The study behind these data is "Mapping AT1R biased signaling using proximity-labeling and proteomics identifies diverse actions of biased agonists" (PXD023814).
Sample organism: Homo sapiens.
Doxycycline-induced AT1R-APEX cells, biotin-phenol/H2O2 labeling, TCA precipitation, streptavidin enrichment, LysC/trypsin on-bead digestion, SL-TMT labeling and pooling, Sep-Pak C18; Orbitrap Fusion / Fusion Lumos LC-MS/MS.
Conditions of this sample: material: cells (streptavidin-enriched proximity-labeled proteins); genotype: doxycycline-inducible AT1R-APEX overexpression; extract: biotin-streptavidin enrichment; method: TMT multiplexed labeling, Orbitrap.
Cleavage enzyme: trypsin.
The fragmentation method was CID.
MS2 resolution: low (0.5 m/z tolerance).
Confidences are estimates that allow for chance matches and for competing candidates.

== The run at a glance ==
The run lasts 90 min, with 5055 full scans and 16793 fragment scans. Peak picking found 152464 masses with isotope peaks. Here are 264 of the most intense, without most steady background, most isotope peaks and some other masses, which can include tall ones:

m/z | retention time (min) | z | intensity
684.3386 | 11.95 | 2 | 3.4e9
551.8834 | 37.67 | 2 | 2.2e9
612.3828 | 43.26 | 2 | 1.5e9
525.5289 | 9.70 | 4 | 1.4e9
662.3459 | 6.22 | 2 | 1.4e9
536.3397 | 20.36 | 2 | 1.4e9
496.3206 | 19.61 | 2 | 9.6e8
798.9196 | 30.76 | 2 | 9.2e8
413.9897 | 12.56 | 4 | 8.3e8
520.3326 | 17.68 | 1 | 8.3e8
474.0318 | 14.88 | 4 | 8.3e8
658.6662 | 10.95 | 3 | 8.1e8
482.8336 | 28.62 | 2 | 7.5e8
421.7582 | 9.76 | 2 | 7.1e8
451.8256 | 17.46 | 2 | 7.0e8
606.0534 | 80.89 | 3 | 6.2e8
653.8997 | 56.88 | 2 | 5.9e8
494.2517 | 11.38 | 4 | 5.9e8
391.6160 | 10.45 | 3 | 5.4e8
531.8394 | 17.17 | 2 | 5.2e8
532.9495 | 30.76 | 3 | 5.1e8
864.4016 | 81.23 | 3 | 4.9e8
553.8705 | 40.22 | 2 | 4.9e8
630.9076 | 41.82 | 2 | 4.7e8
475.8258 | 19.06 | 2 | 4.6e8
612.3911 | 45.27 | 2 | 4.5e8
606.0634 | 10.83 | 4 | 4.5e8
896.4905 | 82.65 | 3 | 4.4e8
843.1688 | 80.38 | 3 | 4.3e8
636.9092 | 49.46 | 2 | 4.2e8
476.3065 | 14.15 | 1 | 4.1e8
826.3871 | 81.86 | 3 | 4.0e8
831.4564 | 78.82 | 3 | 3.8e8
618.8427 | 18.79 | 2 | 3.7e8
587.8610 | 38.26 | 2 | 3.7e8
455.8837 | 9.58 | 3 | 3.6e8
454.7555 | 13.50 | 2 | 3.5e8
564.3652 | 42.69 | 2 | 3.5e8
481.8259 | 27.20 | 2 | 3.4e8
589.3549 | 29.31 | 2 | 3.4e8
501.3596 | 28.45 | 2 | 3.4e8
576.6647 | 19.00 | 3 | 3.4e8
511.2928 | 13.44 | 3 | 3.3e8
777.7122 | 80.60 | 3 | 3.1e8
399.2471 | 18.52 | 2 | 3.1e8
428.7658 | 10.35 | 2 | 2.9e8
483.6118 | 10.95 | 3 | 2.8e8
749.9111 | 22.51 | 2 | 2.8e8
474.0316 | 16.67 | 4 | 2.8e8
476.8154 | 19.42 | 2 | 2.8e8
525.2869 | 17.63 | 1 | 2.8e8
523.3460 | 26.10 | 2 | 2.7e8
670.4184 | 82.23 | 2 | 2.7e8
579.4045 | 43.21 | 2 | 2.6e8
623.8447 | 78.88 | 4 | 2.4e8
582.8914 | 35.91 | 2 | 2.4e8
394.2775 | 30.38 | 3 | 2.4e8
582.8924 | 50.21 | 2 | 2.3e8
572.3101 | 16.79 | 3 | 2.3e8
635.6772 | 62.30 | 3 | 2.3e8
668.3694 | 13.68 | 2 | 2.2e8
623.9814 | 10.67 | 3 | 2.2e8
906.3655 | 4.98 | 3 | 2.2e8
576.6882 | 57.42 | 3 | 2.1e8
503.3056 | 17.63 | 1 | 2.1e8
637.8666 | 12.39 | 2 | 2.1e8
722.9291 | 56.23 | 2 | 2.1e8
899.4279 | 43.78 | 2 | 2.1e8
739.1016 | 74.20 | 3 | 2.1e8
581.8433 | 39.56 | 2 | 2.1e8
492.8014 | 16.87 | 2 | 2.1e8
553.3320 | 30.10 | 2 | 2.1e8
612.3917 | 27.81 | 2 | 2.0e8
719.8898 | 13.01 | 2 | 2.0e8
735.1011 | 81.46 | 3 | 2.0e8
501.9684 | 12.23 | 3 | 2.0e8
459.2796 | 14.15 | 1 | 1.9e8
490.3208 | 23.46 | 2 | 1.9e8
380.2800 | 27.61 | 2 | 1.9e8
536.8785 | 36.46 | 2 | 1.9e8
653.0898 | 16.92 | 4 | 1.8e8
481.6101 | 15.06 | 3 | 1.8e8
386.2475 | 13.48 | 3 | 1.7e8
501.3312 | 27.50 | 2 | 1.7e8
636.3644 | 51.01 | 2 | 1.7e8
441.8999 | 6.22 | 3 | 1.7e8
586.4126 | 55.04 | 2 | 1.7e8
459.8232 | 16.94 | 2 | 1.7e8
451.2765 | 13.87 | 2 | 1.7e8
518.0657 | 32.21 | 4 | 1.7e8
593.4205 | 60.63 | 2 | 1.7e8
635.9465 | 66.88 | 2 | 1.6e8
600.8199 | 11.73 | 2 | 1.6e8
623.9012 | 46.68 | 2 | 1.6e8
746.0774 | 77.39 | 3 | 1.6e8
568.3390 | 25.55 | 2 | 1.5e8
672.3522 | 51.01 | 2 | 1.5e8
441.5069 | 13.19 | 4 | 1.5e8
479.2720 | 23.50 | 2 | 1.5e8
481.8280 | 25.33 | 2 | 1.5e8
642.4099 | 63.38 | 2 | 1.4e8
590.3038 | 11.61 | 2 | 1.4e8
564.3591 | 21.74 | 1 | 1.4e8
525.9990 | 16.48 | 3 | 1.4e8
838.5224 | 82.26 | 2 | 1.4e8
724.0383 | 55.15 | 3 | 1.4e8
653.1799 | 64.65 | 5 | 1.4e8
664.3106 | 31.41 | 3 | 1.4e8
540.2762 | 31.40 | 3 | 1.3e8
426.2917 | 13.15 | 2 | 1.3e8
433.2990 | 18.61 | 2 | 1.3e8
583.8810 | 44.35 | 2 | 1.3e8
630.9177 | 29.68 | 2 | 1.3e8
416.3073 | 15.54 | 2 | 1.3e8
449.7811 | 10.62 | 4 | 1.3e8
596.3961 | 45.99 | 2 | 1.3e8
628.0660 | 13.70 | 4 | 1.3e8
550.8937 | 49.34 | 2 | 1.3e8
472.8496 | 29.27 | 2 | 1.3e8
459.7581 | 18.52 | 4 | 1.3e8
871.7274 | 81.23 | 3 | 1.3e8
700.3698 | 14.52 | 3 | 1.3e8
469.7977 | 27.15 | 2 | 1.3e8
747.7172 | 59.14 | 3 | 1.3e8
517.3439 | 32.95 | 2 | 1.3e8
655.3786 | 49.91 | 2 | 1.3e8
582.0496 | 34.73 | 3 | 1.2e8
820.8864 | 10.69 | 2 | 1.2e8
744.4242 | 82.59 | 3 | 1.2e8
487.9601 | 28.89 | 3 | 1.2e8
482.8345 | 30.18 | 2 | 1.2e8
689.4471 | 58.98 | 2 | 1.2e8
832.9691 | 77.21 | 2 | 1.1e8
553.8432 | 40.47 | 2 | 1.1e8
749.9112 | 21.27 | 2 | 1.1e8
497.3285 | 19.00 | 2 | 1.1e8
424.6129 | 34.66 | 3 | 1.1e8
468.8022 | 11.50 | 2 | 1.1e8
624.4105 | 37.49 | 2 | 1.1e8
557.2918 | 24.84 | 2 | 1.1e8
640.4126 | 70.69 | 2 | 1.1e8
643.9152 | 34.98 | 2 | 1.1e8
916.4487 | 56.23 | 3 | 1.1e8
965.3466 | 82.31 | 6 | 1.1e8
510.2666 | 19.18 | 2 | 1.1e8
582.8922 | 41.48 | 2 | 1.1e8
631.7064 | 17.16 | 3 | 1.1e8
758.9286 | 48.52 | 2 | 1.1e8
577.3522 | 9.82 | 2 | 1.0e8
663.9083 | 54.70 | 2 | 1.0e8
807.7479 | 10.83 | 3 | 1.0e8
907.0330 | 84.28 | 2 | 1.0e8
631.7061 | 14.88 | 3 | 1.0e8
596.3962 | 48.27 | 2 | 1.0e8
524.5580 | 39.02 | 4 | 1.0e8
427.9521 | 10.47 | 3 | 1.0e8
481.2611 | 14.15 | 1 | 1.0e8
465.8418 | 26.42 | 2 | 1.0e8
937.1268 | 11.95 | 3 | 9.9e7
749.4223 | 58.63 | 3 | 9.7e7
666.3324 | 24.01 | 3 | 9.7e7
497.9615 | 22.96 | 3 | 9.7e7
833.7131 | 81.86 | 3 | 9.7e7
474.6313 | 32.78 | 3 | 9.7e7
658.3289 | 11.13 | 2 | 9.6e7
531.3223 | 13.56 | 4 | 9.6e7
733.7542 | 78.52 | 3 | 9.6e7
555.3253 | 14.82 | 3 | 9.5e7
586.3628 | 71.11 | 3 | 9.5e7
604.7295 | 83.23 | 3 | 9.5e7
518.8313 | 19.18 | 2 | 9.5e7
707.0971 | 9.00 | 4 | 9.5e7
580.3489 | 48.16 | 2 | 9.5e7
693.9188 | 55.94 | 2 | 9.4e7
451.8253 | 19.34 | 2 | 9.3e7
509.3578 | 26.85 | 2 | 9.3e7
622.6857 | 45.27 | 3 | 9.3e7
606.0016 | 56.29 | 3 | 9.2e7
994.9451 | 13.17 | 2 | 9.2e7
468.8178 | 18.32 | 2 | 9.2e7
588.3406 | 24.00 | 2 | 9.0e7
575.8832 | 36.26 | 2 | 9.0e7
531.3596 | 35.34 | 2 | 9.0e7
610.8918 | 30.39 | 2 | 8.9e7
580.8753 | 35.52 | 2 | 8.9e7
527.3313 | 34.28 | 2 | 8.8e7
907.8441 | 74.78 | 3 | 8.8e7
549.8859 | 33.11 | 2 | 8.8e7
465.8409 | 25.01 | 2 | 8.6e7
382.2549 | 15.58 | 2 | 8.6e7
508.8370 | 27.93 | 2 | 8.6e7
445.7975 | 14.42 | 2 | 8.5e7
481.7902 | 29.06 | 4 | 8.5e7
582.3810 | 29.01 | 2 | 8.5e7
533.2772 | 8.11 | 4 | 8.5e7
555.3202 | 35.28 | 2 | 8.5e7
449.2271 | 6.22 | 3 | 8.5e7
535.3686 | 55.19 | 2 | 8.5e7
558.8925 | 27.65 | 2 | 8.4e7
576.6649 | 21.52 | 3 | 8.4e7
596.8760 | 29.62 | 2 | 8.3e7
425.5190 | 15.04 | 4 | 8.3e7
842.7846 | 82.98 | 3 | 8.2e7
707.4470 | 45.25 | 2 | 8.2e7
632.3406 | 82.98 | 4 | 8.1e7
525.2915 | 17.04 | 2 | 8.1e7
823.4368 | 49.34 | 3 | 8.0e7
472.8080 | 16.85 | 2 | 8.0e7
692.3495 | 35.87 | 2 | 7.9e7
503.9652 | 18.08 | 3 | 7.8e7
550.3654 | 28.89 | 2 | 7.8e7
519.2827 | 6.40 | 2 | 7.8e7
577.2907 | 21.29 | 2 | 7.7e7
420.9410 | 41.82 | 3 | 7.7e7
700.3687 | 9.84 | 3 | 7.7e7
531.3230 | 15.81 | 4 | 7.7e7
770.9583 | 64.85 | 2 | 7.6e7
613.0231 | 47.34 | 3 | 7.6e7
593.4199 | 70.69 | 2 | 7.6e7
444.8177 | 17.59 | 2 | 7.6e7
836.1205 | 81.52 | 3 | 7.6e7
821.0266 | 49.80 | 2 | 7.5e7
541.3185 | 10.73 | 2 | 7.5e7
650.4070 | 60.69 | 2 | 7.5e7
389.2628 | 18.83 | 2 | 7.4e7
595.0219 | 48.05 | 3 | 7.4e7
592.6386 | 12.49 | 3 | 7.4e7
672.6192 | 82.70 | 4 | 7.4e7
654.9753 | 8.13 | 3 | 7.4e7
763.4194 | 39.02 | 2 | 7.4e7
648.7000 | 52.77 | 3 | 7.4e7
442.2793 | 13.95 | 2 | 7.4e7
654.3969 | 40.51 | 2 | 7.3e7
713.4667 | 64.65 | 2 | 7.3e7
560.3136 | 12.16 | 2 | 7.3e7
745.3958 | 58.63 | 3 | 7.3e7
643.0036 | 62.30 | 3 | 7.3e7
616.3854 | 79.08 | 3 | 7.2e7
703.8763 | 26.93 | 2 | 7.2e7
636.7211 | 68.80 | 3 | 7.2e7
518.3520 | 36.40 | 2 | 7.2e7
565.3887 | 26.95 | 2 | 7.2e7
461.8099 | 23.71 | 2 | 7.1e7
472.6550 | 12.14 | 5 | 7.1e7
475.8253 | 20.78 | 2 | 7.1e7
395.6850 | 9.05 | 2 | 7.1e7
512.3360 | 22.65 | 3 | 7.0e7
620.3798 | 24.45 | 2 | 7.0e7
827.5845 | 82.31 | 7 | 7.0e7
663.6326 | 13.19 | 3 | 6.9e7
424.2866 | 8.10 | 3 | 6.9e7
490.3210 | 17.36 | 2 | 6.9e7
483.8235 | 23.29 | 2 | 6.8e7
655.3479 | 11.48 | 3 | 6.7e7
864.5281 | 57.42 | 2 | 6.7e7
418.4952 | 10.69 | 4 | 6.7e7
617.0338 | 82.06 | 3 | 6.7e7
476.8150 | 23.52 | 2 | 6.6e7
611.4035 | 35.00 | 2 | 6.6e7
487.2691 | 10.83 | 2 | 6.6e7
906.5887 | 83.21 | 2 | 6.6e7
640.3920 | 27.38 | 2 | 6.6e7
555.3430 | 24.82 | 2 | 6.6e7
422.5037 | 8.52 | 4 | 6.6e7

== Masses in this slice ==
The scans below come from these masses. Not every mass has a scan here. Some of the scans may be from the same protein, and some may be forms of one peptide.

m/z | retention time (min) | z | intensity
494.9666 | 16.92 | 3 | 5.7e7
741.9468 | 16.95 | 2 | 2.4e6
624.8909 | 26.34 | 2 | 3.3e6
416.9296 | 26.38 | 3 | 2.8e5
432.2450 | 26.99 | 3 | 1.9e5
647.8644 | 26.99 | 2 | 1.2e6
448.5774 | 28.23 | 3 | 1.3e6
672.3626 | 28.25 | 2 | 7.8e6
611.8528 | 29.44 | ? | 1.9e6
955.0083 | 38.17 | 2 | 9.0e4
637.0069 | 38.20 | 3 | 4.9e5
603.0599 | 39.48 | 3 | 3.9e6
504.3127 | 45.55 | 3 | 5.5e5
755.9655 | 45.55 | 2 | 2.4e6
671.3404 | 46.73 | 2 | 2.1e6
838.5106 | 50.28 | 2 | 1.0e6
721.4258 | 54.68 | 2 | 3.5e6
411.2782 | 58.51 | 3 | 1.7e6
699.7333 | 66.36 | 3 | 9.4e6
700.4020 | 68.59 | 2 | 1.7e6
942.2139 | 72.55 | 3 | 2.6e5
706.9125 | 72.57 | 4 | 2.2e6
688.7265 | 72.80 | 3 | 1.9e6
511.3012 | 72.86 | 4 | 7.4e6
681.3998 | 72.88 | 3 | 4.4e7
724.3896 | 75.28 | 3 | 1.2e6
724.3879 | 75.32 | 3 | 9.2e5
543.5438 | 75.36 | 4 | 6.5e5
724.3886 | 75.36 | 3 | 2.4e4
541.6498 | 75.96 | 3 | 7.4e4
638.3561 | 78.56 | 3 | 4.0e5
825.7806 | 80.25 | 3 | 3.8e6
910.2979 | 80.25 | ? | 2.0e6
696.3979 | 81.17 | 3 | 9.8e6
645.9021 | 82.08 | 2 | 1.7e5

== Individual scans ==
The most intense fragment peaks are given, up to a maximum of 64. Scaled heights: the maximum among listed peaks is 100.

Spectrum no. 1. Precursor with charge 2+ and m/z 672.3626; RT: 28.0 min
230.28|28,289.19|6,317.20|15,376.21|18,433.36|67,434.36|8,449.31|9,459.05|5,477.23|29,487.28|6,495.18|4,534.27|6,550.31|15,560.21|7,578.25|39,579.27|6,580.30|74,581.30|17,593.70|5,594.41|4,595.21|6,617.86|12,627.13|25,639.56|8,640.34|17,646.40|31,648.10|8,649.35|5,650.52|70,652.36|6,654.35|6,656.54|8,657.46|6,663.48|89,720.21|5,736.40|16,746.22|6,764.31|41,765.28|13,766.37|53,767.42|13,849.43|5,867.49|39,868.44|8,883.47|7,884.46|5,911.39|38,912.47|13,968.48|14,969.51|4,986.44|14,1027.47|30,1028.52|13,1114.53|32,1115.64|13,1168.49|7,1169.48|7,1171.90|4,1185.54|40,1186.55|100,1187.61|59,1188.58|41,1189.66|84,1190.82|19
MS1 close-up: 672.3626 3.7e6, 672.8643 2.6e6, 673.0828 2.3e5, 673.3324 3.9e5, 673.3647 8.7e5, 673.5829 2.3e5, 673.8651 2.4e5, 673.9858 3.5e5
First choice: (+229.16)-SC(+57.02)TWFGK(+229.16), 0.99
Marked peaks: 663.48 -> precursor-H2O^2 | 580.30 -> y3 | 433.36 -> y2 | 766.37 -> y4 | 764.31 -> b4 | 867.49 -> y5 | 578.25 -> b3 | 911.39 -> b5 | 1027.47 -> y6 | 477.23 -> b2 | 376.21 -> y1 | 581.30 -> y3 M+1 | 317.20 -> b1 | 550.31 -> a3 | 968.48 -> b6 | 912.47 -> b5 M+1 | 1028.52 -> y6 M+1 | 765.28 -> b4 M+1 | 767.42 -> y4 M+1 | 449.31 -> a2 | 868.44 -> y5 M+1 | 883.47 -> a5 | 560.21 -> b3-H2O | 746.22 -> b4-H2O | 289.19 -> a1 | 579.27 -> b3 M+1 | 849.43 -> y5-H2O | 459.05 -> b2-H2O | 969.51 -> b6 M+1

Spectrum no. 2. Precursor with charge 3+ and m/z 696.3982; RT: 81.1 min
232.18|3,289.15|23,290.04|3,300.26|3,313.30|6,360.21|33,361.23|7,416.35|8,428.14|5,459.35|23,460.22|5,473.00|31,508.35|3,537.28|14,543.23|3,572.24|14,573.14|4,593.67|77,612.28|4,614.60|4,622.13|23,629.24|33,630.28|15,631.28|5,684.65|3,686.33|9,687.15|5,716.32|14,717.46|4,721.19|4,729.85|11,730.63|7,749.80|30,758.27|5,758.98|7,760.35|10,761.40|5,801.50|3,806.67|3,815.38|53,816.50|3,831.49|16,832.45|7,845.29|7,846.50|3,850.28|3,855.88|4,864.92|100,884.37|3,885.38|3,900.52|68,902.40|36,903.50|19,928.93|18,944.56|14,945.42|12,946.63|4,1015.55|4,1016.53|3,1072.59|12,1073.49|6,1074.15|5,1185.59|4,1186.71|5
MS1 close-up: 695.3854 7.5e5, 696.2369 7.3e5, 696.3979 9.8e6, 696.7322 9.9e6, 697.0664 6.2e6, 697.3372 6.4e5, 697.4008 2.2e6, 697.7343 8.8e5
First choice: (+229.16)-LGGFGVAIQLGESGLVAGGR, 0.99
Marked peaks: 864.92 -> b16^2 | 593.67 -> b10^2 | 815.38 -> b15^2 | 902.40 -> y10 | 360.21 -> y4 | 629.24 -> y7 | 473.00 -> b8^2 | 459.35 -> y5 | 622.13 -> b11^2 | 289.15 -> y3 | 903.50 -> y10 M+1 | 928.93 -> b18^2 | 831.49 -> b7 | 630.28 -> y7 M+1 | 944.56 -> b8 | 716.32 -> y8 | 572.24 -> y6 or y12^2 | 1072.59 -> b9 | 729.85 -> b13^2 | 760.35 -> b6 | 686.33 -> b12^2 | 416.35 -> b7^2 | 832.45 -> b7 M+1 | 361.23 -> y4 M+1 | 1073.49 -> b9 M+1 | 460.22 -> y5 M+1 | 761.40 -> b6 M+1 | 612.28 -> y7-NH3 | 717.46 -> y8 M+1 | 1015.55 -> y11 | 1185.59 -> b10 | 884.37 -> y10-H2O | 508.35 -> y11^2 | 1016.53 -> y11 M+1 | 232.18 -> y2

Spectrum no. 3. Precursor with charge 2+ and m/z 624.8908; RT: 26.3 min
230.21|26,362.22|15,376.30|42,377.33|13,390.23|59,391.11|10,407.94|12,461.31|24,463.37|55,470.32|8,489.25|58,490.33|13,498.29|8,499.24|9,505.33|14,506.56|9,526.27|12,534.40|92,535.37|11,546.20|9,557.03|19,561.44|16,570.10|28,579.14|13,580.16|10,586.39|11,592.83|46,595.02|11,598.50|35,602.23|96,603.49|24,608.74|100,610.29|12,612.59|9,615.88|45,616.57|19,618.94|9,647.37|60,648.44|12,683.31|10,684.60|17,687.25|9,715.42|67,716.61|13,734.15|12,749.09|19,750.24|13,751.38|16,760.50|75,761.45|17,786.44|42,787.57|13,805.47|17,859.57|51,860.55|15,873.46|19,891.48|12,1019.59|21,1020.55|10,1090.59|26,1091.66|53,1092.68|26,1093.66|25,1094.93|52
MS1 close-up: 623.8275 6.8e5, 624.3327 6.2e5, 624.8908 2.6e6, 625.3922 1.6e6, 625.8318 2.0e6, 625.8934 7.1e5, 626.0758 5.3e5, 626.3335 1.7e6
First choice: (+229.16)-C(+57.02)VLLASK(+229.16), 0.99
Marked peaks: 602.23 -> b3 | 534.40 -> y3 | 760.50 -> y5 | 715.42 -> b4 | 647.37 -> y4 | 390.23 -> b1 | 489.25 -> b2 | 463.37 -> y2 | 859.57 -> y6 | 615.88 -> precursor-H2O^2 | 376.30 -> y1 | 786.44 -> b5 | 461.31 -> a2 | 873.46 -> b6 | 761.45 -> y5 M+1 | 362.22 -> a1 | 860.55 -> y6 M+1 | 787.57 -> b5 M+1 | 716.61 -> b4 M+1 | 490.33 -> b2 M+1 | 377.33 -> y1 M+1 | 648.44 -> y4 M+1 | 535.37 -> y3 M+1 | 391.11 -> b1 M+1

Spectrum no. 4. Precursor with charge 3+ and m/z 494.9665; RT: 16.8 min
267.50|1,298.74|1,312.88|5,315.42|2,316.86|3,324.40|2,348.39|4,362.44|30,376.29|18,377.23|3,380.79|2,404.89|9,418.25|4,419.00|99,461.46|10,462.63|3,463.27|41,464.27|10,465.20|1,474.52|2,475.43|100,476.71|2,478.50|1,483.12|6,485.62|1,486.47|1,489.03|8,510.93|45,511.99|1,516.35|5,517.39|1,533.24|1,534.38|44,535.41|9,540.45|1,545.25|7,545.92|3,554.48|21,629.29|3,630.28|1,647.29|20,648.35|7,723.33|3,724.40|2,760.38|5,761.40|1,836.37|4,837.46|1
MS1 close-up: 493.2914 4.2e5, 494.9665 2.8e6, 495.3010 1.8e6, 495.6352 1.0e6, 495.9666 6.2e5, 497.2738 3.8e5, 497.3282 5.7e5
Against scan 3, this peptide measures about 234.11 Da heavier. Shared peaks include scan 3's y1, y2, y3, y4 and y5. Moved by the same mass: scan 3's b2 to 723.33 (b4 here), b3 to 836.37 (b5 here).
First choice: (+229.16)-PHC(+57.02)VLLASK(+229.16), 0.99
Marked peaks: 475.43 -> b6^2 | 419.00 -> b5^2 | 510.93 -> b7^2 | 534.38 -> y3 | 463.27 -> y2 | 362.44 -> b4^2 | 554.48 -> b8^2 | 647.29 -> y4 | 376.29 -> y1 | 535.41 -> y3 M+1 | 489.03 -> precursor-H2O^3 | 545.25 -> b8-H2O^2 | 648.35 -> y4 M+1 | 516.35 -> y3-H2O | 760.38 -> y5 | 312.88 -> b3^2 | 836.37 -> b5 | 377.23 -> y1 M+1 | 723.33 -> b4 | 724.40 -> b4 M+1 | 837.46 -> b5 M+1 | 761.40 -> y5 M+1 | 517.39 -> y3-H2O M+1

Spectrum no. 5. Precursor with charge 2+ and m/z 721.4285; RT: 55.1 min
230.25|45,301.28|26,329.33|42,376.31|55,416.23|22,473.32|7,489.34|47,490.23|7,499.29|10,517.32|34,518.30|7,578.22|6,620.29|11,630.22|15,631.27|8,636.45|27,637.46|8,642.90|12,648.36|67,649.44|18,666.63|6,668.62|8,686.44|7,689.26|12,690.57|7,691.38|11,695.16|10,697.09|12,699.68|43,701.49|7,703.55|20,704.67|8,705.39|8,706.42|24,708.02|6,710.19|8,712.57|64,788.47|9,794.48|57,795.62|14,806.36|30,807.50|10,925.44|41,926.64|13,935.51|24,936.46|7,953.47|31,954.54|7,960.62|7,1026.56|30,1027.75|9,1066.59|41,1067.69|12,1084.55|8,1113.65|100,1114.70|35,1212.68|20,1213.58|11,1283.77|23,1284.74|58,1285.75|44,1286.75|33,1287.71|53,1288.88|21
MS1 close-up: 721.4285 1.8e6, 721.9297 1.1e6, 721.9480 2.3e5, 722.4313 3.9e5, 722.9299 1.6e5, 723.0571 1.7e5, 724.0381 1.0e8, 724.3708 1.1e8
First choice: (+229.16)-VSTMASFLK(+229.16), 0.99
Marked peaks: 1113.65 -> y8 | 648.36 -> b4 | 712.57 -> precursor-H2O^2 | 794.48 -> y5 | 376.31 -> y1 | 489.34 -> y2 or a3 | 329.33 -> b1 | 925.44 -> y6 | 1066.59 -> b8 | 1114.70 -> y8 M+1 | 517.32 -> b3 | 953.47 -> b7 | 1026.56 -> y7 | 806.36 -> b6 | 636.45 -> y3 | 301.28 -> a1 | 935.51 -> b7-H2O | 706.42 -> y4-NH3 | 416.23 -> b2 | 649.44 -> b4 M+1 | 795.62 -> y5 M+1 | 926.64 -> y6 M+1 | 1067.69 -> b8 M+1 | 691.38 -> a5 | 807.50 -> b6 M+1 | 499.29 -> b3-H2O | 1027.75 -> y7 M+1 | 788.47 -> b6-H2O | 637.46 -> y3 M+1 | 705.39 -> y4-H2O | 954.54 -> b7 M+1 | 518.30 -> b3 M+1 | 936.46 -> b7-H2O M+1 | 701.49 -> b5-H2O

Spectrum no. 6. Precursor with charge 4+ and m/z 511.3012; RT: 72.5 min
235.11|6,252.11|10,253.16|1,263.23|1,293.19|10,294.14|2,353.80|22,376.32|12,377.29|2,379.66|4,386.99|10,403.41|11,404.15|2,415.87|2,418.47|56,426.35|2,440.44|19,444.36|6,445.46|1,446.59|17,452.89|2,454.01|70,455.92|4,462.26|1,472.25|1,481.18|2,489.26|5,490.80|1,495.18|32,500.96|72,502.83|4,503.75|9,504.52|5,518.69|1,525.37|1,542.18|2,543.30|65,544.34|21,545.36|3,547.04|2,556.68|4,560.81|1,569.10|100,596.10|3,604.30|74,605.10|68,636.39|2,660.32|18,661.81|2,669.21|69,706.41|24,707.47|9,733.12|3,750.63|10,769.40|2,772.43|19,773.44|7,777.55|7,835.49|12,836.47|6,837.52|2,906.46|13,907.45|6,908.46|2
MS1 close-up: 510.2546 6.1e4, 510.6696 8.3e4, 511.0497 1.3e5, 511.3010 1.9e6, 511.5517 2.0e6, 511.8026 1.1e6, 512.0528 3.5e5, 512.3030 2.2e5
First choice: (+229.16)-ITVYEALNHPWLK(+229.16), 0.99
Marked peaks: 569.10 -> y7^2 | 604.30 -> y8^2 | 500.96 -> y10^3 | 454.01 -> b6^2 | 669.21 -> y9^2 | 543.30 -> b3 | 706.41 -> b4 | 353.80 -> b4^2 | 544.34 -> b3 M+1 | 772.43 -> y4 | 660.32 -> y9-NH3^2 or y9-H2O^2 | 446.59 -> y9^3 | 906.46 -> b6 | 835.49 -> b5 | 376.32 -> y1 | 403.41 -> y8^3 | 750.63 -> y10^2 | 386.99 -> y4^2 | 707.47 -> b4 M+1 | 777.55 -> b11^2 | 773.44 -> y4 M+1 | 444.36 -> b2 | 836.47 -> b5 M+1 | 907.45 -> b6 M+1 | 489.26 -> y2 | 426.35 -> b2-H2O | 377.29 -> y1 M+1 | 445.46 -> b2 M+1

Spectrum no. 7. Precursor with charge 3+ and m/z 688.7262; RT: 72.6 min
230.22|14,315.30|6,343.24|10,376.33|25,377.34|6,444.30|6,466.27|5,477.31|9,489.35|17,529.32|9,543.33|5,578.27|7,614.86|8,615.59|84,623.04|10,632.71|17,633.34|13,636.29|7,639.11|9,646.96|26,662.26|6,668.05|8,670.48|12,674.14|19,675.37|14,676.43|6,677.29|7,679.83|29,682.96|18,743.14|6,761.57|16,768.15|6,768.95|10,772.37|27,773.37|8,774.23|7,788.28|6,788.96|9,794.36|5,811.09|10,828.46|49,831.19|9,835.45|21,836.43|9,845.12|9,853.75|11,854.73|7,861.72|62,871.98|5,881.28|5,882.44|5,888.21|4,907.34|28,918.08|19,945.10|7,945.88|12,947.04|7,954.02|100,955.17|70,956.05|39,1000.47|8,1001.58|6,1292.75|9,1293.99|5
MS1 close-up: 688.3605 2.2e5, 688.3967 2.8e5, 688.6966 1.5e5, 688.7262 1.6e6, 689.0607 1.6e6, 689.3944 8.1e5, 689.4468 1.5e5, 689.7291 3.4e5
First choice: no reliable match

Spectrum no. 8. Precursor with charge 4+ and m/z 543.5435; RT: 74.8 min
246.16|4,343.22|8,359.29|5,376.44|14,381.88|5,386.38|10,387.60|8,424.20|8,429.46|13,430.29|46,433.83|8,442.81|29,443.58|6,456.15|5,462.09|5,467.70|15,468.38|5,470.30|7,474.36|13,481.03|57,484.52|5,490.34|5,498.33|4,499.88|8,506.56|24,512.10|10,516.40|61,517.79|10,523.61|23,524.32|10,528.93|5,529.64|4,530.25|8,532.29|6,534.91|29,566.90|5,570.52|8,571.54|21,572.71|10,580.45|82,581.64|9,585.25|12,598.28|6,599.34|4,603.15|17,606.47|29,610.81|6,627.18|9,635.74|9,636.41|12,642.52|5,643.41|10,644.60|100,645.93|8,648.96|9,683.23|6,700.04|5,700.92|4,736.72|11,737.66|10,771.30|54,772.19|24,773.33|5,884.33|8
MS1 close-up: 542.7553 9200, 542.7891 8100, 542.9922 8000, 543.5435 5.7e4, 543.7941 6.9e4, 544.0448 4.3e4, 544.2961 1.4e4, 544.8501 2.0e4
First choice: LNDLEDALQQAK(+229.16)EDLAR, 0.99
Marked peaks: 644.60 -> y9^2 | 580.45 -> y8^2 | 516.40 -> y7^2 | 481.03 -> y6^2 | 771.30 -> b7 | 430.29 -> y9^3 | 606.47 -> b11^2 | 442.81 -> b8^2 | 772.19 -> b7 M+1 | 603.15 -> y5 | 467.70 -> y10^3 | 474.36 -> y4 | 585.25 -> b5 | 736.72 -> y11^2 | 648.96 -> y15^3 | 343.22 -> b3 | 884.33 -> b8 | 683.23 -> b6-NH3 | 359.29 -> y3 | 246.16 -> y2

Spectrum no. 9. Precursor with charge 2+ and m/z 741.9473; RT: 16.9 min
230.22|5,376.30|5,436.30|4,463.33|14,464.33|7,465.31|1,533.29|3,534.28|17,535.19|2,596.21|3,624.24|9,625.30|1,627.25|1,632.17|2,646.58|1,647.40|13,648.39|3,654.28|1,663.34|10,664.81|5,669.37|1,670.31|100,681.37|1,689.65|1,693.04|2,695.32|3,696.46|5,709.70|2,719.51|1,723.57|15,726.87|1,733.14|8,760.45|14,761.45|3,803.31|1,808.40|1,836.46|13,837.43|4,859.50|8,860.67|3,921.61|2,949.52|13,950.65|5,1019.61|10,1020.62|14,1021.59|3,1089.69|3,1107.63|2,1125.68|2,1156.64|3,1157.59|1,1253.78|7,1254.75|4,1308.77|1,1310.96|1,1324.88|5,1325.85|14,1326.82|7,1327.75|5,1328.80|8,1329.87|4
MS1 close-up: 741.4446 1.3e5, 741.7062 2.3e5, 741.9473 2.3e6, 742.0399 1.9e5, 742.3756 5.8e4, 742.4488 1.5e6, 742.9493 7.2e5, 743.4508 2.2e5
Same neutral mass as scan 4, at another charge and at about the same time. The peaks in common include that scan's b4, b5, y1, y2, y3, y4 and y5.
First choice: (+229.16)-PHC(+57.02)VLLASK(+229.16), 0.99
Marked peaks: 534.28 -> y3 | 723.57 -> b4 | 1020.62 -> b7 | 463.33 -> y2 | 760.45 -> y5 | 647.40 -> y4 | 836.46 -> b5 | 949.52 -> b6 | 1019.61 -> y7 | 624.24 -> b3 | 859.50 -> y6 | 733.14 -> precursor-H2O^2 | 464.33 -> b2 | 376.30 -> y1 | 950.65 -> b6 M+1 | 436.30 -> a2 | 837.43 -> b5 M+1 | 1156.64 -> y8 | 695.32 -> a4 | 860.67 -> y6 M+1 | 1089.69 -> b8-H2O | 761.45 -> y5 M+1 | 648.39 -> y4 M+1 | 1021.59 -> b7 M+1 | 596.21 -> a3 | 1107.63 -> b8 | 535.19 -> y3 M+1 | 625.30 -> b3 M+1 | 1157.59 -> y8 M+1 | 465.31 -> b2 M+1

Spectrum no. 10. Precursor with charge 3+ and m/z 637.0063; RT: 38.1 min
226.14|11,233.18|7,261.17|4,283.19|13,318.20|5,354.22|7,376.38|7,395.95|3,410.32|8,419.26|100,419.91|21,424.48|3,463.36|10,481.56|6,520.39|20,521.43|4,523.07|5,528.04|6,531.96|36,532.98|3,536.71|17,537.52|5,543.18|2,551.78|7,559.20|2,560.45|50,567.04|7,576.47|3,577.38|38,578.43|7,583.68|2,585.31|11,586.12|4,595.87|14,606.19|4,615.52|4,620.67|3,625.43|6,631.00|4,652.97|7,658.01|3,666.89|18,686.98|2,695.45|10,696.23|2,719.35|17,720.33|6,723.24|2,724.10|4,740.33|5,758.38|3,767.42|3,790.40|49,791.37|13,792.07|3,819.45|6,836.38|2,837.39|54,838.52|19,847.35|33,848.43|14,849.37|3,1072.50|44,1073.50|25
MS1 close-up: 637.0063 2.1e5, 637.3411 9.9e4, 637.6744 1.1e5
First choice: (+229.16)-MNMLAGPQPYGGSK(+229.16), 0.99
Marked peaks: 419.26 -> y6^2 | 837.39 -> y6 | 560.45 -> y9^2 | 790.40 -> b5 | 1072.50 -> b8 | 577.38 -> y4 | 531.96 -> y8^2 | 847.35 -> b6 | 1073.50 -> b8 M+1 | 520.39 -> y3 | 838.52 -> y6 M+1 | 666.89 -> b10^2 | 536.71 -> b8^2 | 719.35 -> b4 | 595.87 -> y10^2 | 848.43 -> b6 M+1 | 791.37 -> b5 M+1 | 585.31 -> b9^2 | 463.36 -> y2 | 695.45 -> b11^2 | 578.43 -> y4 M+1 | 376.38 -> y1 | 720.33 -> b4 M+1 | 740.33 -> y5 | 606.19 -> b3 | 521.43 -> y3 M+1 | 767.42 -> b13^2

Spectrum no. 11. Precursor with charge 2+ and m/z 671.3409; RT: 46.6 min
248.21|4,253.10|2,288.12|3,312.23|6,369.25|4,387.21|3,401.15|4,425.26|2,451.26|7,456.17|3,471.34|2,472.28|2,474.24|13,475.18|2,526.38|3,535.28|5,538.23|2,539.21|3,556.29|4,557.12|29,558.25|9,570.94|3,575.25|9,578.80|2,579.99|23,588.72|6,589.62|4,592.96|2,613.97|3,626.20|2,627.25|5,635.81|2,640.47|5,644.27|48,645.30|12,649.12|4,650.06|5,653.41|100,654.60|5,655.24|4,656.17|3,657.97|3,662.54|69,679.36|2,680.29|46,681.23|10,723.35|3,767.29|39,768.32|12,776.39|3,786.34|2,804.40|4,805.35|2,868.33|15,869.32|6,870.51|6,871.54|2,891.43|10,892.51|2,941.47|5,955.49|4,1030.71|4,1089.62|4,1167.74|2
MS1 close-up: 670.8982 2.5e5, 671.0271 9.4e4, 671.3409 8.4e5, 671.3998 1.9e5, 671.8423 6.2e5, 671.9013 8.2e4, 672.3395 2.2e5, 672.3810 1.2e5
First choice: no confident match

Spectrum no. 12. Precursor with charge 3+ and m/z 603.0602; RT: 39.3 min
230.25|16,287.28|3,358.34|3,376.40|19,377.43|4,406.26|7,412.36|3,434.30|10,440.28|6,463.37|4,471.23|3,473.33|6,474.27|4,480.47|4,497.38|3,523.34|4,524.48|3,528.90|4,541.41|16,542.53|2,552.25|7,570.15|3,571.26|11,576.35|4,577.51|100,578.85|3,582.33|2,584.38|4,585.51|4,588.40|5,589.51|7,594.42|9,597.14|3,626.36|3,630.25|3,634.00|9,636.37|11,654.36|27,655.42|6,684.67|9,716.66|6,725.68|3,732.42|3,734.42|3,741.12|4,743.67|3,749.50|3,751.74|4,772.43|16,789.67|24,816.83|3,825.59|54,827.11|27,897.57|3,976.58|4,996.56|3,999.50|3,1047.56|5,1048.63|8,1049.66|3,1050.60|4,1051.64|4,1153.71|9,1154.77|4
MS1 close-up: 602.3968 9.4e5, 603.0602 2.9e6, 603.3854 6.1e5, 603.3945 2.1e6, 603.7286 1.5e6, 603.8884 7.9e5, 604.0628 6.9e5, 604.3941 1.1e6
First choice: (+229.16)-PLTLPPK(+229.16)PEK(+229.16), 0.99
Marked peaks: 577.51 -> y6^2 | 654.36 -> b4 | 376.40 -> y1 or b5^2 | 541.41 -> b3 | 636.37 -> b4-H2O | 1153.71 -> y6 | 594.42 -> b7-H2O^2 | 634.00 -> y7^2 | 684.67 -> y8^2 | 716.66 -> b9^2 | 655.42 -> b4 M+1 | 440.28 -> b2 | 528.90 -> y5^2 | 584.38 -> y3-H2O | 1154.77 -> y6 M+1 | 741.12 -> y9^2 | 523.34 -> b3-H2O | 412.36 -> a2 | 542.53 -> b3 M+1

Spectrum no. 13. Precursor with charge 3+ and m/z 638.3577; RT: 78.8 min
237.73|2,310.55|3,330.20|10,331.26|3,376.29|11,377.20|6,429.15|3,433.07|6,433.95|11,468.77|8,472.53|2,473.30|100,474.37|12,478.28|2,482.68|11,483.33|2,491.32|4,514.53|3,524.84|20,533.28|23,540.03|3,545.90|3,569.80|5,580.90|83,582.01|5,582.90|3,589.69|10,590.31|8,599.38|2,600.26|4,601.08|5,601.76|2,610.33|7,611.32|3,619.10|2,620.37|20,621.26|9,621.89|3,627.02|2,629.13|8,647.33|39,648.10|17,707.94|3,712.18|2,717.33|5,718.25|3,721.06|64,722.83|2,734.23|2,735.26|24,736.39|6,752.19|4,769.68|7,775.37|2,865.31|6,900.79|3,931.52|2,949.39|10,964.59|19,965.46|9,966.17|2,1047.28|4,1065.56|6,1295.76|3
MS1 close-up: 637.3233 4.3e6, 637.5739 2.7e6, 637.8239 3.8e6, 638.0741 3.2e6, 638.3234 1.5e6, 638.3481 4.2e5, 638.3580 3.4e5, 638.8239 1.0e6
First choice: (+229.16)-M(+15.99)GFGNLVTLDFPK(+229.16), 0.99
Marked peaks: 473.30 -> y2 | 721.06 -> b11^2 | 647.33 -> b10^2 | 735.26 -> y4 or b5-NH3 | 533.28 -> b8^2 | 620.37 -> y3 | 524.84 -> y7^2 | 964.59 -> b7 | 474.37 -> y2 M+1 | 376.29 -> y1 | 482.68 -> b7^2 | 589.69 -> b9^2 | 949.39 -> y6 | 621.26 -> y3 M+1 | 965.46 -> b7 M+1 | 865.31 -> b6 | 1065.56 -> b8 | 717.33 -> y4-H2O | 752.19 -> b5 | 718.25 -> y4-H2O M+1 | 734.23 -> b5-H2O

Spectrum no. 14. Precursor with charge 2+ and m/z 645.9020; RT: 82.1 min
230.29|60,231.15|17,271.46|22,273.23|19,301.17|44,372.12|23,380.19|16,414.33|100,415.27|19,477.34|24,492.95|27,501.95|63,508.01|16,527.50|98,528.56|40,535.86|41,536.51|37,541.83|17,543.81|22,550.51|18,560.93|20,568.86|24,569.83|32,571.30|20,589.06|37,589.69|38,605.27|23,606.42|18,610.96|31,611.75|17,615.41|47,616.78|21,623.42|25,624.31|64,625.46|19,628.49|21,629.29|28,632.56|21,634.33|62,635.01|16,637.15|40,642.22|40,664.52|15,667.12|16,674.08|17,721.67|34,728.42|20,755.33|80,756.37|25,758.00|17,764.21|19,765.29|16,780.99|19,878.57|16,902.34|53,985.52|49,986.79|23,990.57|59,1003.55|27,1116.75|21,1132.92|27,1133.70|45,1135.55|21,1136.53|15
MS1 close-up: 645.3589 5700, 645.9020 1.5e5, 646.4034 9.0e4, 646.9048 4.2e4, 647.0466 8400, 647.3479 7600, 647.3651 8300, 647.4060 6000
First choice: (+229.16)-ALLDIFTIR, 0.99
Marked peaks: 414.33 -> b2 | 527.50 -> b3 | 755.33 -> b5 | 624.31 -> b4-H2O | 990.57 -> y8 | 902.34 -> b6 | 985.52 -> b7-H2O | 301.17 -> b1 | 637.15 -> precursor-H2O^2 | 528.56 -> b3 M+1 | 642.22 -> b4 | 536.51 -> y4 | 1003.55 -> b7 | 756.37 -> b5 M+1 | 372.12 -> y3-NH3 | 1116.75 -> b8 | 625.46 -> b4-H2O M+1 | 415.27 -> b2 M+1 | 273.23 -> a1 | 764.21 -> y6

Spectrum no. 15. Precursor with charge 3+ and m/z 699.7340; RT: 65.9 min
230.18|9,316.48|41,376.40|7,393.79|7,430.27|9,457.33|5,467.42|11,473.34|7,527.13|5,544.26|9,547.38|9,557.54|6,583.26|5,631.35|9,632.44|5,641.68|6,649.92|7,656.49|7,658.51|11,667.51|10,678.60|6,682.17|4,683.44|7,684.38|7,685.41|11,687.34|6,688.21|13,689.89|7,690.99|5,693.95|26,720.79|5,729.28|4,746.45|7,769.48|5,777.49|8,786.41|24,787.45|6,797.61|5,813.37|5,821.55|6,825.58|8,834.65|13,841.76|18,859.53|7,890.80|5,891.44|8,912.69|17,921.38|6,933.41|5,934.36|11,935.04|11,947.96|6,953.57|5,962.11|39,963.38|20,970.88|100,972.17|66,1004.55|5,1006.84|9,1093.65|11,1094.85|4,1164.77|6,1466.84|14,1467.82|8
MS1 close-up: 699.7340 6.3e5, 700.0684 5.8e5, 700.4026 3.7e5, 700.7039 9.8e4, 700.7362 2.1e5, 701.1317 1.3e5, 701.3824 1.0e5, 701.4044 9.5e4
First choice: (+229.16)-SLNNQFASFIDK(+229.16)VR, 0.99
Marked peaks: 316.48 -> y3^2 | 962.11 -> b13^2 | 693.95 -> precursor-H2O^3 | 786.41 -> b5 | 912.69 -> b12^2 | 1466.84 -> b11 | 834.65 -> y12^2 | 658.51 -> b4 | 1093.65 -> y7 | 467.42 -> b6^2 | 667.51 -> b10-H2O^2 | 547.38 -> y7^2 | 1006.84 -> y6 | 430.27 -> b2 | 631.35 -> y3 | 544.26 -> b3 | 825.58 -> y12-H2O^2 | 777.49 -> y11^2 | 1467.82 -> b11 M+1 | 859.53 -> y5 | 746.45 -> y4 | 656.49 -> y9^2 | 787.45 -> b5 M+1 | 1164.77 -> y8 | 933.41 -> b6 | 1004.55 -> b7 | 632.44 -> y3 M+1

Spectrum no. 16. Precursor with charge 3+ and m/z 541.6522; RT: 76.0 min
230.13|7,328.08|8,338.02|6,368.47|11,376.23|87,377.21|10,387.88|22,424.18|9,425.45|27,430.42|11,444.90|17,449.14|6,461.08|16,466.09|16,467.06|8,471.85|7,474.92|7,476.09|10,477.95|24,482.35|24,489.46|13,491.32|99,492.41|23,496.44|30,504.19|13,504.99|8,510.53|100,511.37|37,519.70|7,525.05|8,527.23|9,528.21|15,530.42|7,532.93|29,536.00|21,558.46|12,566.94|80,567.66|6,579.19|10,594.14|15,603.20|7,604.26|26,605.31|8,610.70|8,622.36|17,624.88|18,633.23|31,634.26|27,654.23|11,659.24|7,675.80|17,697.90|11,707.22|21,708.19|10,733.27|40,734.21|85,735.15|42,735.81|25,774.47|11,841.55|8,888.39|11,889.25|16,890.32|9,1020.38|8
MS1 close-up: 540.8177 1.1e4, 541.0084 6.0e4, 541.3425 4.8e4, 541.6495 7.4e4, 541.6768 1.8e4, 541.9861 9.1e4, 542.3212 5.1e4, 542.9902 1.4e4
First choice: (+229.16)-FGQIVNMLDK(+229.16), 0.90
Marked peaks: 510.53 -> b7^2 | 491.32 -> y2 | 376.23 -> y1 | 566.94 -> b8^2 | 425.45 -> y5^2 | 604.26 -> y3 | 492.41 -> y2 M+1 | 387.88 -> b5^2 | 536.00 -> precursor-H2O^3 | 444.90 -> b6^2 | 368.47 -> y4^2 | 888.39 -> b6 | 774.47 -> b5 | 605.31 -> y3 M+1 | 474.92 -> y6^2

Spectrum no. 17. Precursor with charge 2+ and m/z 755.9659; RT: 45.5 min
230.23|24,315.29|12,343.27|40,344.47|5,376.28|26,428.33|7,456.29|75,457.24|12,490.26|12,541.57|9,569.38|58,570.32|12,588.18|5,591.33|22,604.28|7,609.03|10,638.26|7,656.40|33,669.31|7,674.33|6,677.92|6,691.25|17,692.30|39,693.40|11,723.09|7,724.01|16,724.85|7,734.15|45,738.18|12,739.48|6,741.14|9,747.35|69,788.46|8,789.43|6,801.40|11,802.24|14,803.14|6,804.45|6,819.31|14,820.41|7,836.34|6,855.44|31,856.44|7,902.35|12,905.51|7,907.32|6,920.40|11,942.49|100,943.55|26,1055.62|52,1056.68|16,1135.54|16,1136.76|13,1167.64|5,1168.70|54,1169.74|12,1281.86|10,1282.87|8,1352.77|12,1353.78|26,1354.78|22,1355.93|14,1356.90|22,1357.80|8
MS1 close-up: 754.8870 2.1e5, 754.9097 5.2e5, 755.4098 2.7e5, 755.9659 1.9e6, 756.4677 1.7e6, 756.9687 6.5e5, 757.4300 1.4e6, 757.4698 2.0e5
First choice: (+229.16)-LLISYTTNK(+229.16), 0.99
Marked peaks: 942.49 -> y6 | 456.29 -> b2 | 747.35 -> precursor-H2O^2 | 569.38 -> b3 | 1168.70 -> y8 | 1055.62 -> y7 | 343.27 -> b1 | 692.30 -> y4 | 656.40 -> b4 | 855.44 -> y5 | 376.28 -> y1 | 943.55 -> y6 M+1 | 591.33 -> y3 | 1135.54 -> b8 | 1056.68 -> y7 M+1 | 1169.74 -> y8 M+1 | 315.29 -> a1 | 490.26 -> y2 | 457.24 -> b2 M+1 | 570.32 -> b3 M+1 | 801.40 -> b5-H2O | 920.40 -> b6 | 693.40 -> y4 M+1 | 428.33 -> a2 | 856.44 -> y5 M+1 | 674.33 -> y4-H2O

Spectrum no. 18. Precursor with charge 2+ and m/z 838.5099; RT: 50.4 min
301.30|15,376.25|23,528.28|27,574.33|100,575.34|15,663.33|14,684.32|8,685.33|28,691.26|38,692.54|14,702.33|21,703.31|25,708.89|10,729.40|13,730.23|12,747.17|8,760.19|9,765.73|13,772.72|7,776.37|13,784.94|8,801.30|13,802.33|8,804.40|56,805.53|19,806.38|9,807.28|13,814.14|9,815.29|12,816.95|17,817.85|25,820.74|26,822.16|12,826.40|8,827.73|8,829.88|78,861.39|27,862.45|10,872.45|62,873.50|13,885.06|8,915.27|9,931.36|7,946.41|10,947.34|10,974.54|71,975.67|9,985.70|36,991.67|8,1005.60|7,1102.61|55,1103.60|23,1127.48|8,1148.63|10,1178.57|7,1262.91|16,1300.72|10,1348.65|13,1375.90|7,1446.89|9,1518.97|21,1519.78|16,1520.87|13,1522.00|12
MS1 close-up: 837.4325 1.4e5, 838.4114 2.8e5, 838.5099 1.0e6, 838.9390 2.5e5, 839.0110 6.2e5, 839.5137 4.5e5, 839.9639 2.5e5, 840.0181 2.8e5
First choice: (+229.16)-ALNYLGIQPTK(+229.16), 0.99
Marked peaks: 574.33 -> y3 | 829.88 -> precursor-H2O^2 | 974.54 -> b7 | 872.45 -> y6 | 804.40 -> b5 | 1102.61 -> b8 | 691.26 -> b4 | 985.70 -> y7 | 685.33 -> y4-NH3 | 528.28 -> b3 | 861.39 -> b6 | 376.25 -> y1 | 1103.60 -> b8 M+1 | 702.33 -> y4 | 805.53 -> b5 M+1 | 575.34 -> y3 M+1 | 301.30 -> b1 | 663.33 -> a4 | 873.50 -> y6 M+1 | 862.45 -> b6 M+1 | 1148.63 -> y8 | 1300.72 -> b10 | 975.67 -> b7 M+1 | 684.32 -> y4-H2O | 1375.90 -> y10

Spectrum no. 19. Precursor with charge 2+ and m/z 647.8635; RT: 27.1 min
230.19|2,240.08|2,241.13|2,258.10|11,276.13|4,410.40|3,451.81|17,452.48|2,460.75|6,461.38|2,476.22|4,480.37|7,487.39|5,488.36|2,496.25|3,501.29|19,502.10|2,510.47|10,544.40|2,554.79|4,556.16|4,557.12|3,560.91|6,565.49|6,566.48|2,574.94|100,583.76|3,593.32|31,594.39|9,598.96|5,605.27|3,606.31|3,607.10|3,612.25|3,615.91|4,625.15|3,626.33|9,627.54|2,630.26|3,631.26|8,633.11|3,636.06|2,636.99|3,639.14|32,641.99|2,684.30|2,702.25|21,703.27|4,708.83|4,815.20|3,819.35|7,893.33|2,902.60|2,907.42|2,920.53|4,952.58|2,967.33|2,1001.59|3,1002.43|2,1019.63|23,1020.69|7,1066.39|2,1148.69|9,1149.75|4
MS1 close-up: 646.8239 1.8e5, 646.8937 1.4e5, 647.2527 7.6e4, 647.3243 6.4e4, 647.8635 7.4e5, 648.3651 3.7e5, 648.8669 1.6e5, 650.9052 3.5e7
First choice: (+229.16)-IHLPETVEQ, 0.99
Marked peaks: 574.94 -> b8^2 | 639.14 -> precursor-H2O^2 | 593.32 -> b3 | 1019.63 -> b7 | 702.25 -> y6 | 501.29 -> b7-H2O^2 | 451.81 -> b6-H2O^2 | 258.10 -> y2-H2O | 510.47 -> b7^2 | 1148.69 -> b8 | 594.39 -> b3 M+1 | 480.37 -> b2 | 819.35 -> b5 | 1020.69 -> b7 M+1 | 565.49 -> a3 | 703.27 -> y6 M+1 | 1149.75 -> b8 M+1 | 920.53 -> b6 | 476.22 -> y4 | 276.13 -> y2 | 1001.59 -> b7-H2O | 605.27 -> y5 | 952.58 -> y8 | 902.60 -> b6-H2O | 1002.43 -> b7-H2O M+1 | 684.30 -> y6-H2O

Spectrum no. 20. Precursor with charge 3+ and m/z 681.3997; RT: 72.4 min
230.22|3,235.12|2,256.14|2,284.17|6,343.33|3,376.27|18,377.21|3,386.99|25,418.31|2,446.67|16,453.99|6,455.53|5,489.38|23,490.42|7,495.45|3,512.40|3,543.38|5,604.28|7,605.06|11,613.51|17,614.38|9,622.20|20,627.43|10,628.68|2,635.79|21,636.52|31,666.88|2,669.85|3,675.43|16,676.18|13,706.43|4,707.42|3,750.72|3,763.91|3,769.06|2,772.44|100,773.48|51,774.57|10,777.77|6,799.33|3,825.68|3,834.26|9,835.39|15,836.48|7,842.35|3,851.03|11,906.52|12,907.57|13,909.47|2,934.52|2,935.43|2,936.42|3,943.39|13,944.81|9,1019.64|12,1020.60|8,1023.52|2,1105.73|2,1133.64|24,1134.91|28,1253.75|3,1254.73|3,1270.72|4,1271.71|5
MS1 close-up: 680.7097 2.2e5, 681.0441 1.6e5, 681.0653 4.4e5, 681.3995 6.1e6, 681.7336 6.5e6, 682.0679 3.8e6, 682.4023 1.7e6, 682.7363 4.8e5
Same neutral mass as scan 6, at another charge and at about the same time. Shared peaks include that scan's b5, b6, b6^2, y1, y2, y4, y4^2 and y8^2.
First choice: (+229.16)-ITVYEALNHPWLK(+229.16), 0.99
Marked peaks: 772.44 -> y4 | 773.48 -> y4 M+1 | 386.99 -> y4^2 | 1133.64 -> b8 | 489.38 -> y2 | 635.79 -> b9^2 | 376.27 -> y1 | 675.43 -> y3 | 835.39 -> b5 | 906.52 -> b6 | 1019.64 -> b7 | 834.26 -> b12^2 | 1020.60 -> b7 M+1 | 836.48 -> b5 M+1 | 604.28 -> y8^2 | 490.42 -> y2 M+1 | 453.99 -> b6^2 | 543.38 -> b3 | 706.43 -> b4 | 1270.72 -> b9 | 377.21 -> y1 M+1 | 343.33 -> b1 | 512.40 -> y6^2 | 1023.52 -> y6 | 909.47 -> y5

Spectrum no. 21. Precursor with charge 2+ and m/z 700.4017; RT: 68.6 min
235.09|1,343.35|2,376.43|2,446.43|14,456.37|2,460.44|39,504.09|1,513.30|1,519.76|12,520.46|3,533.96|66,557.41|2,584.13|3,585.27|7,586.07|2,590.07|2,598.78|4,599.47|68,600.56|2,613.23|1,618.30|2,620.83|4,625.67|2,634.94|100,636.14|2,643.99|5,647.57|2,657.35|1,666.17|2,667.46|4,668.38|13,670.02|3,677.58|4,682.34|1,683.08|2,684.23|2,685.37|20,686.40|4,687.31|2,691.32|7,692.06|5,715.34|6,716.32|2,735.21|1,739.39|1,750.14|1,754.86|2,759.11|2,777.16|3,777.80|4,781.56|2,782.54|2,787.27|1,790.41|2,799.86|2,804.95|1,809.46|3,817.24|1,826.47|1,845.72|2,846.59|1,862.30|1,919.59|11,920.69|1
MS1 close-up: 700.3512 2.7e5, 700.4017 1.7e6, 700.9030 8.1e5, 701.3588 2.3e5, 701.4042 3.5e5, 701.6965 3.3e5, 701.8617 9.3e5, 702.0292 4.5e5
First choice: (+229.16)-ILTQPHFMAL, 0.99
Marked peaks: 634.94 -> b9^2 | 599.47 -> b8^2 | 533.96 -> b7^2 | 460.44 -> b6^2 | 685.37 -> b4 | 668.38 -> b4-NH3 | 919.59 -> b6 | 691.32 -> precursor-H2O^2 | 715.34 -> y6 | 667.46 -> b4-H2O | 686.40 -> b4 M+1 | 557.41 -> b3 | 716.32 -> y6 M+1 | 920.69 -> b6 M+1

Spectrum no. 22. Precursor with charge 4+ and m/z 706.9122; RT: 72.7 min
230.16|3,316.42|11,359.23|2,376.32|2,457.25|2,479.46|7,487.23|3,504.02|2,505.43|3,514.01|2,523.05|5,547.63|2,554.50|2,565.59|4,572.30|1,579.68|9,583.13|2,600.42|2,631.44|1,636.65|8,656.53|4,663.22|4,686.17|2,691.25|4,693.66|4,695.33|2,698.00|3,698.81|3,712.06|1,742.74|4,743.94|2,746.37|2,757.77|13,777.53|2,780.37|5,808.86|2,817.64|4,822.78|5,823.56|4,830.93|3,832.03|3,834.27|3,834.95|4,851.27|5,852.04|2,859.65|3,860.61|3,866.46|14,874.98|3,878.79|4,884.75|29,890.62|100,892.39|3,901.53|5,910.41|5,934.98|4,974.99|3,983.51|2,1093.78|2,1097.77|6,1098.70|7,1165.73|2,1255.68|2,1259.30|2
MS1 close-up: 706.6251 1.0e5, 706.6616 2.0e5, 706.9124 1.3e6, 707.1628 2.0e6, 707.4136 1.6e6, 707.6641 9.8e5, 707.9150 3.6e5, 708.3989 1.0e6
Compared with scan 15, this peptide measures about 727.44 Da heavier. Shared peaks include that scan's y3^2, y4, y5, y7, y9^2 and y11^2. Moved by the same mass, divided by the ion's charge: scan 15's b6^2 to 830.93 (b10^2 here).
First choice: (+229.16)-EQIK(+229.16)SLNNQFASFIDK(+229.16)VR, 0.99
Marked peaks: 890.62 -> y13^2 | 866.46 -> b11^2 | 757.77 -> b9^2 | 316.42 -> y3^2 | 579.68 -> b6^2 | 479.46 -> b4^2 | 1097.77 -> b15^2 | 523.05 -> b5^2 | 656.53 -> y9^2 | 830.93 -> b10^2 | 859.65 -> y5 | 487.23 -> b2 | 746.37 -> y4 | 777.53 -> y11^2 | 1093.78 -> y7

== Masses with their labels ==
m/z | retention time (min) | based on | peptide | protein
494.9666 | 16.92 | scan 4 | (+229.16)-PHC(+57.02)VLLASK(+229.16) | CASK
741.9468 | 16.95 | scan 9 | (+229.16)-PHC(+57.02)VLLASK(+229.16) | CASK
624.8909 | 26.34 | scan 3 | (+229.16)-C(+57.02)VLLASK(+229.16) | CASK
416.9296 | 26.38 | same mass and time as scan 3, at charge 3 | (+229.16)-C(+57.02)VLLASK(+229.16) | CASK
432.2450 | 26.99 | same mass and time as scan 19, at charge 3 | (+229.16)-IHLPETVEQ | CASK
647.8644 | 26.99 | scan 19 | (+229.16)-IHLPETVEQ | CASK
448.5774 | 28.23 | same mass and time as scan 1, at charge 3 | (+229.16)-SC(+57.02)TWFGK(+229.16) | CASK
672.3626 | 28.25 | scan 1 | (+229.16)-SC(+57.02)TWFGK(+229.16) | CASK
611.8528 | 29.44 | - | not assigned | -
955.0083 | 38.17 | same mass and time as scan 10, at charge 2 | (+229.16)-MNMLAGPQPYGGSK(+229.16) | TNKS1BP1
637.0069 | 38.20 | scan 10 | (+229.16)-MNMLAGPQPYGGSK(+229.16) | TNKS1BP1
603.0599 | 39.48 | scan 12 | (+229.16)-PLTLPPK(+229.16)PEK(+229.16) | TNKS1BP1
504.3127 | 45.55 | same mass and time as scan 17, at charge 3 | (+229.16)-LLISYTTNK(+229.16) | CDC42
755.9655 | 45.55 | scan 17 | (+229.16)-LLISYTTNK(+229.16) | CDC42
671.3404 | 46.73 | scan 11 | not assigned | -
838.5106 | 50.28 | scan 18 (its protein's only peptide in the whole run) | (+229.16)-ALNYLGIQPTK(+229.16) | STXBP4 (rests on one peptide)
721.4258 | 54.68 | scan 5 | (+229.16)-VSTMASFLK(+229.16) | DBNL
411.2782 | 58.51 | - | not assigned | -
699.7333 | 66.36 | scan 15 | (+229.16)-SLNNQFASFIDK(+229.16)VR | KRT1 (or a close relative), a contaminant
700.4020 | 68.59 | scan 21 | (+229.16)-ILTQPHFMAL | CASK
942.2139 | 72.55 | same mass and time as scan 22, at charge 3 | (+229.16)-EQIK(+229.16)SLNNQFASFIDK(+229.16)VR | KRT1 (or a close relative), a contaminant
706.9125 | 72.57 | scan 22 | (+229.16)-EQIK(+229.16)SLNNQFASFIDK(+229.16)VR | KRT1 (or a close relative), a contaminant
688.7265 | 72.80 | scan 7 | not assigned | -
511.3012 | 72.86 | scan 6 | (+229.16)-ITVYEALNHPWLK(+229.16) | CASK
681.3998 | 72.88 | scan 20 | (+229.16)-ITVYEALNHPWLK(+229.16) | CASK
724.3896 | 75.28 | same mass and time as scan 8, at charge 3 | LNDLEDALQQAK(+229.16)EDLAR | KRT1 (or a close relative), a contaminant
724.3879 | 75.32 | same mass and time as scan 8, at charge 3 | LNDLEDALQQAK(+229.16)EDLAR | KRT1 (or a close relative), a contaminant
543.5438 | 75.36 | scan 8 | LNDLEDALQQAK(+229.16)EDLAR | KRT1 (or a close relative), a contaminant
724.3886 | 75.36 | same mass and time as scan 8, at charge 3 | LNDLEDALQQAK(+229.16)EDLAR | KRT1 (or a close relative), a contaminant
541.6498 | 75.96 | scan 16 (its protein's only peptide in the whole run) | (+229.16)-FGQIVNMLDK(+229.16) | EPHA4 (rests on one peptide)
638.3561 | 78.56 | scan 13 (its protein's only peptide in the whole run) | (+229.16)-M(+15.99)GFGNLVTLDFPK(+229.16) | TAOK3 (rests on one peptide)
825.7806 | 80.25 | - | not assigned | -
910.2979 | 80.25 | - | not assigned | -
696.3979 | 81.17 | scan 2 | (+229.16)-LGGFGVAIQLGESGLVAGGR | CASK
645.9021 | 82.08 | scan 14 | (+229.16)-ALLDIFTIR | CAD

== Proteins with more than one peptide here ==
- Scans 1, 2, 3, 4, 6, 9, 19, 20 and 21: 7 peptides of Peripheral plasma membrane protein CASK (CASK, O14936). These scans cover residues 144-152, 160-179, 265-277, 286-294, 431-440 and 697-703 of its 926 residues.
- Scans 8, 15 and 22: 3 peptides of Keratin, type II cytoskeletal 1 (KRT1, P04264), a common contaminant. These scans cover residues 182-199 and 444-460 of its 644 residues.
- Scans 10 and 12: 2 peptides of 182 kDa tankyrase-1-binding protein (TNKS1BP1, Q9C0C2). These scans cover residues 81-94 and 1698-1707 of its 1729 residues.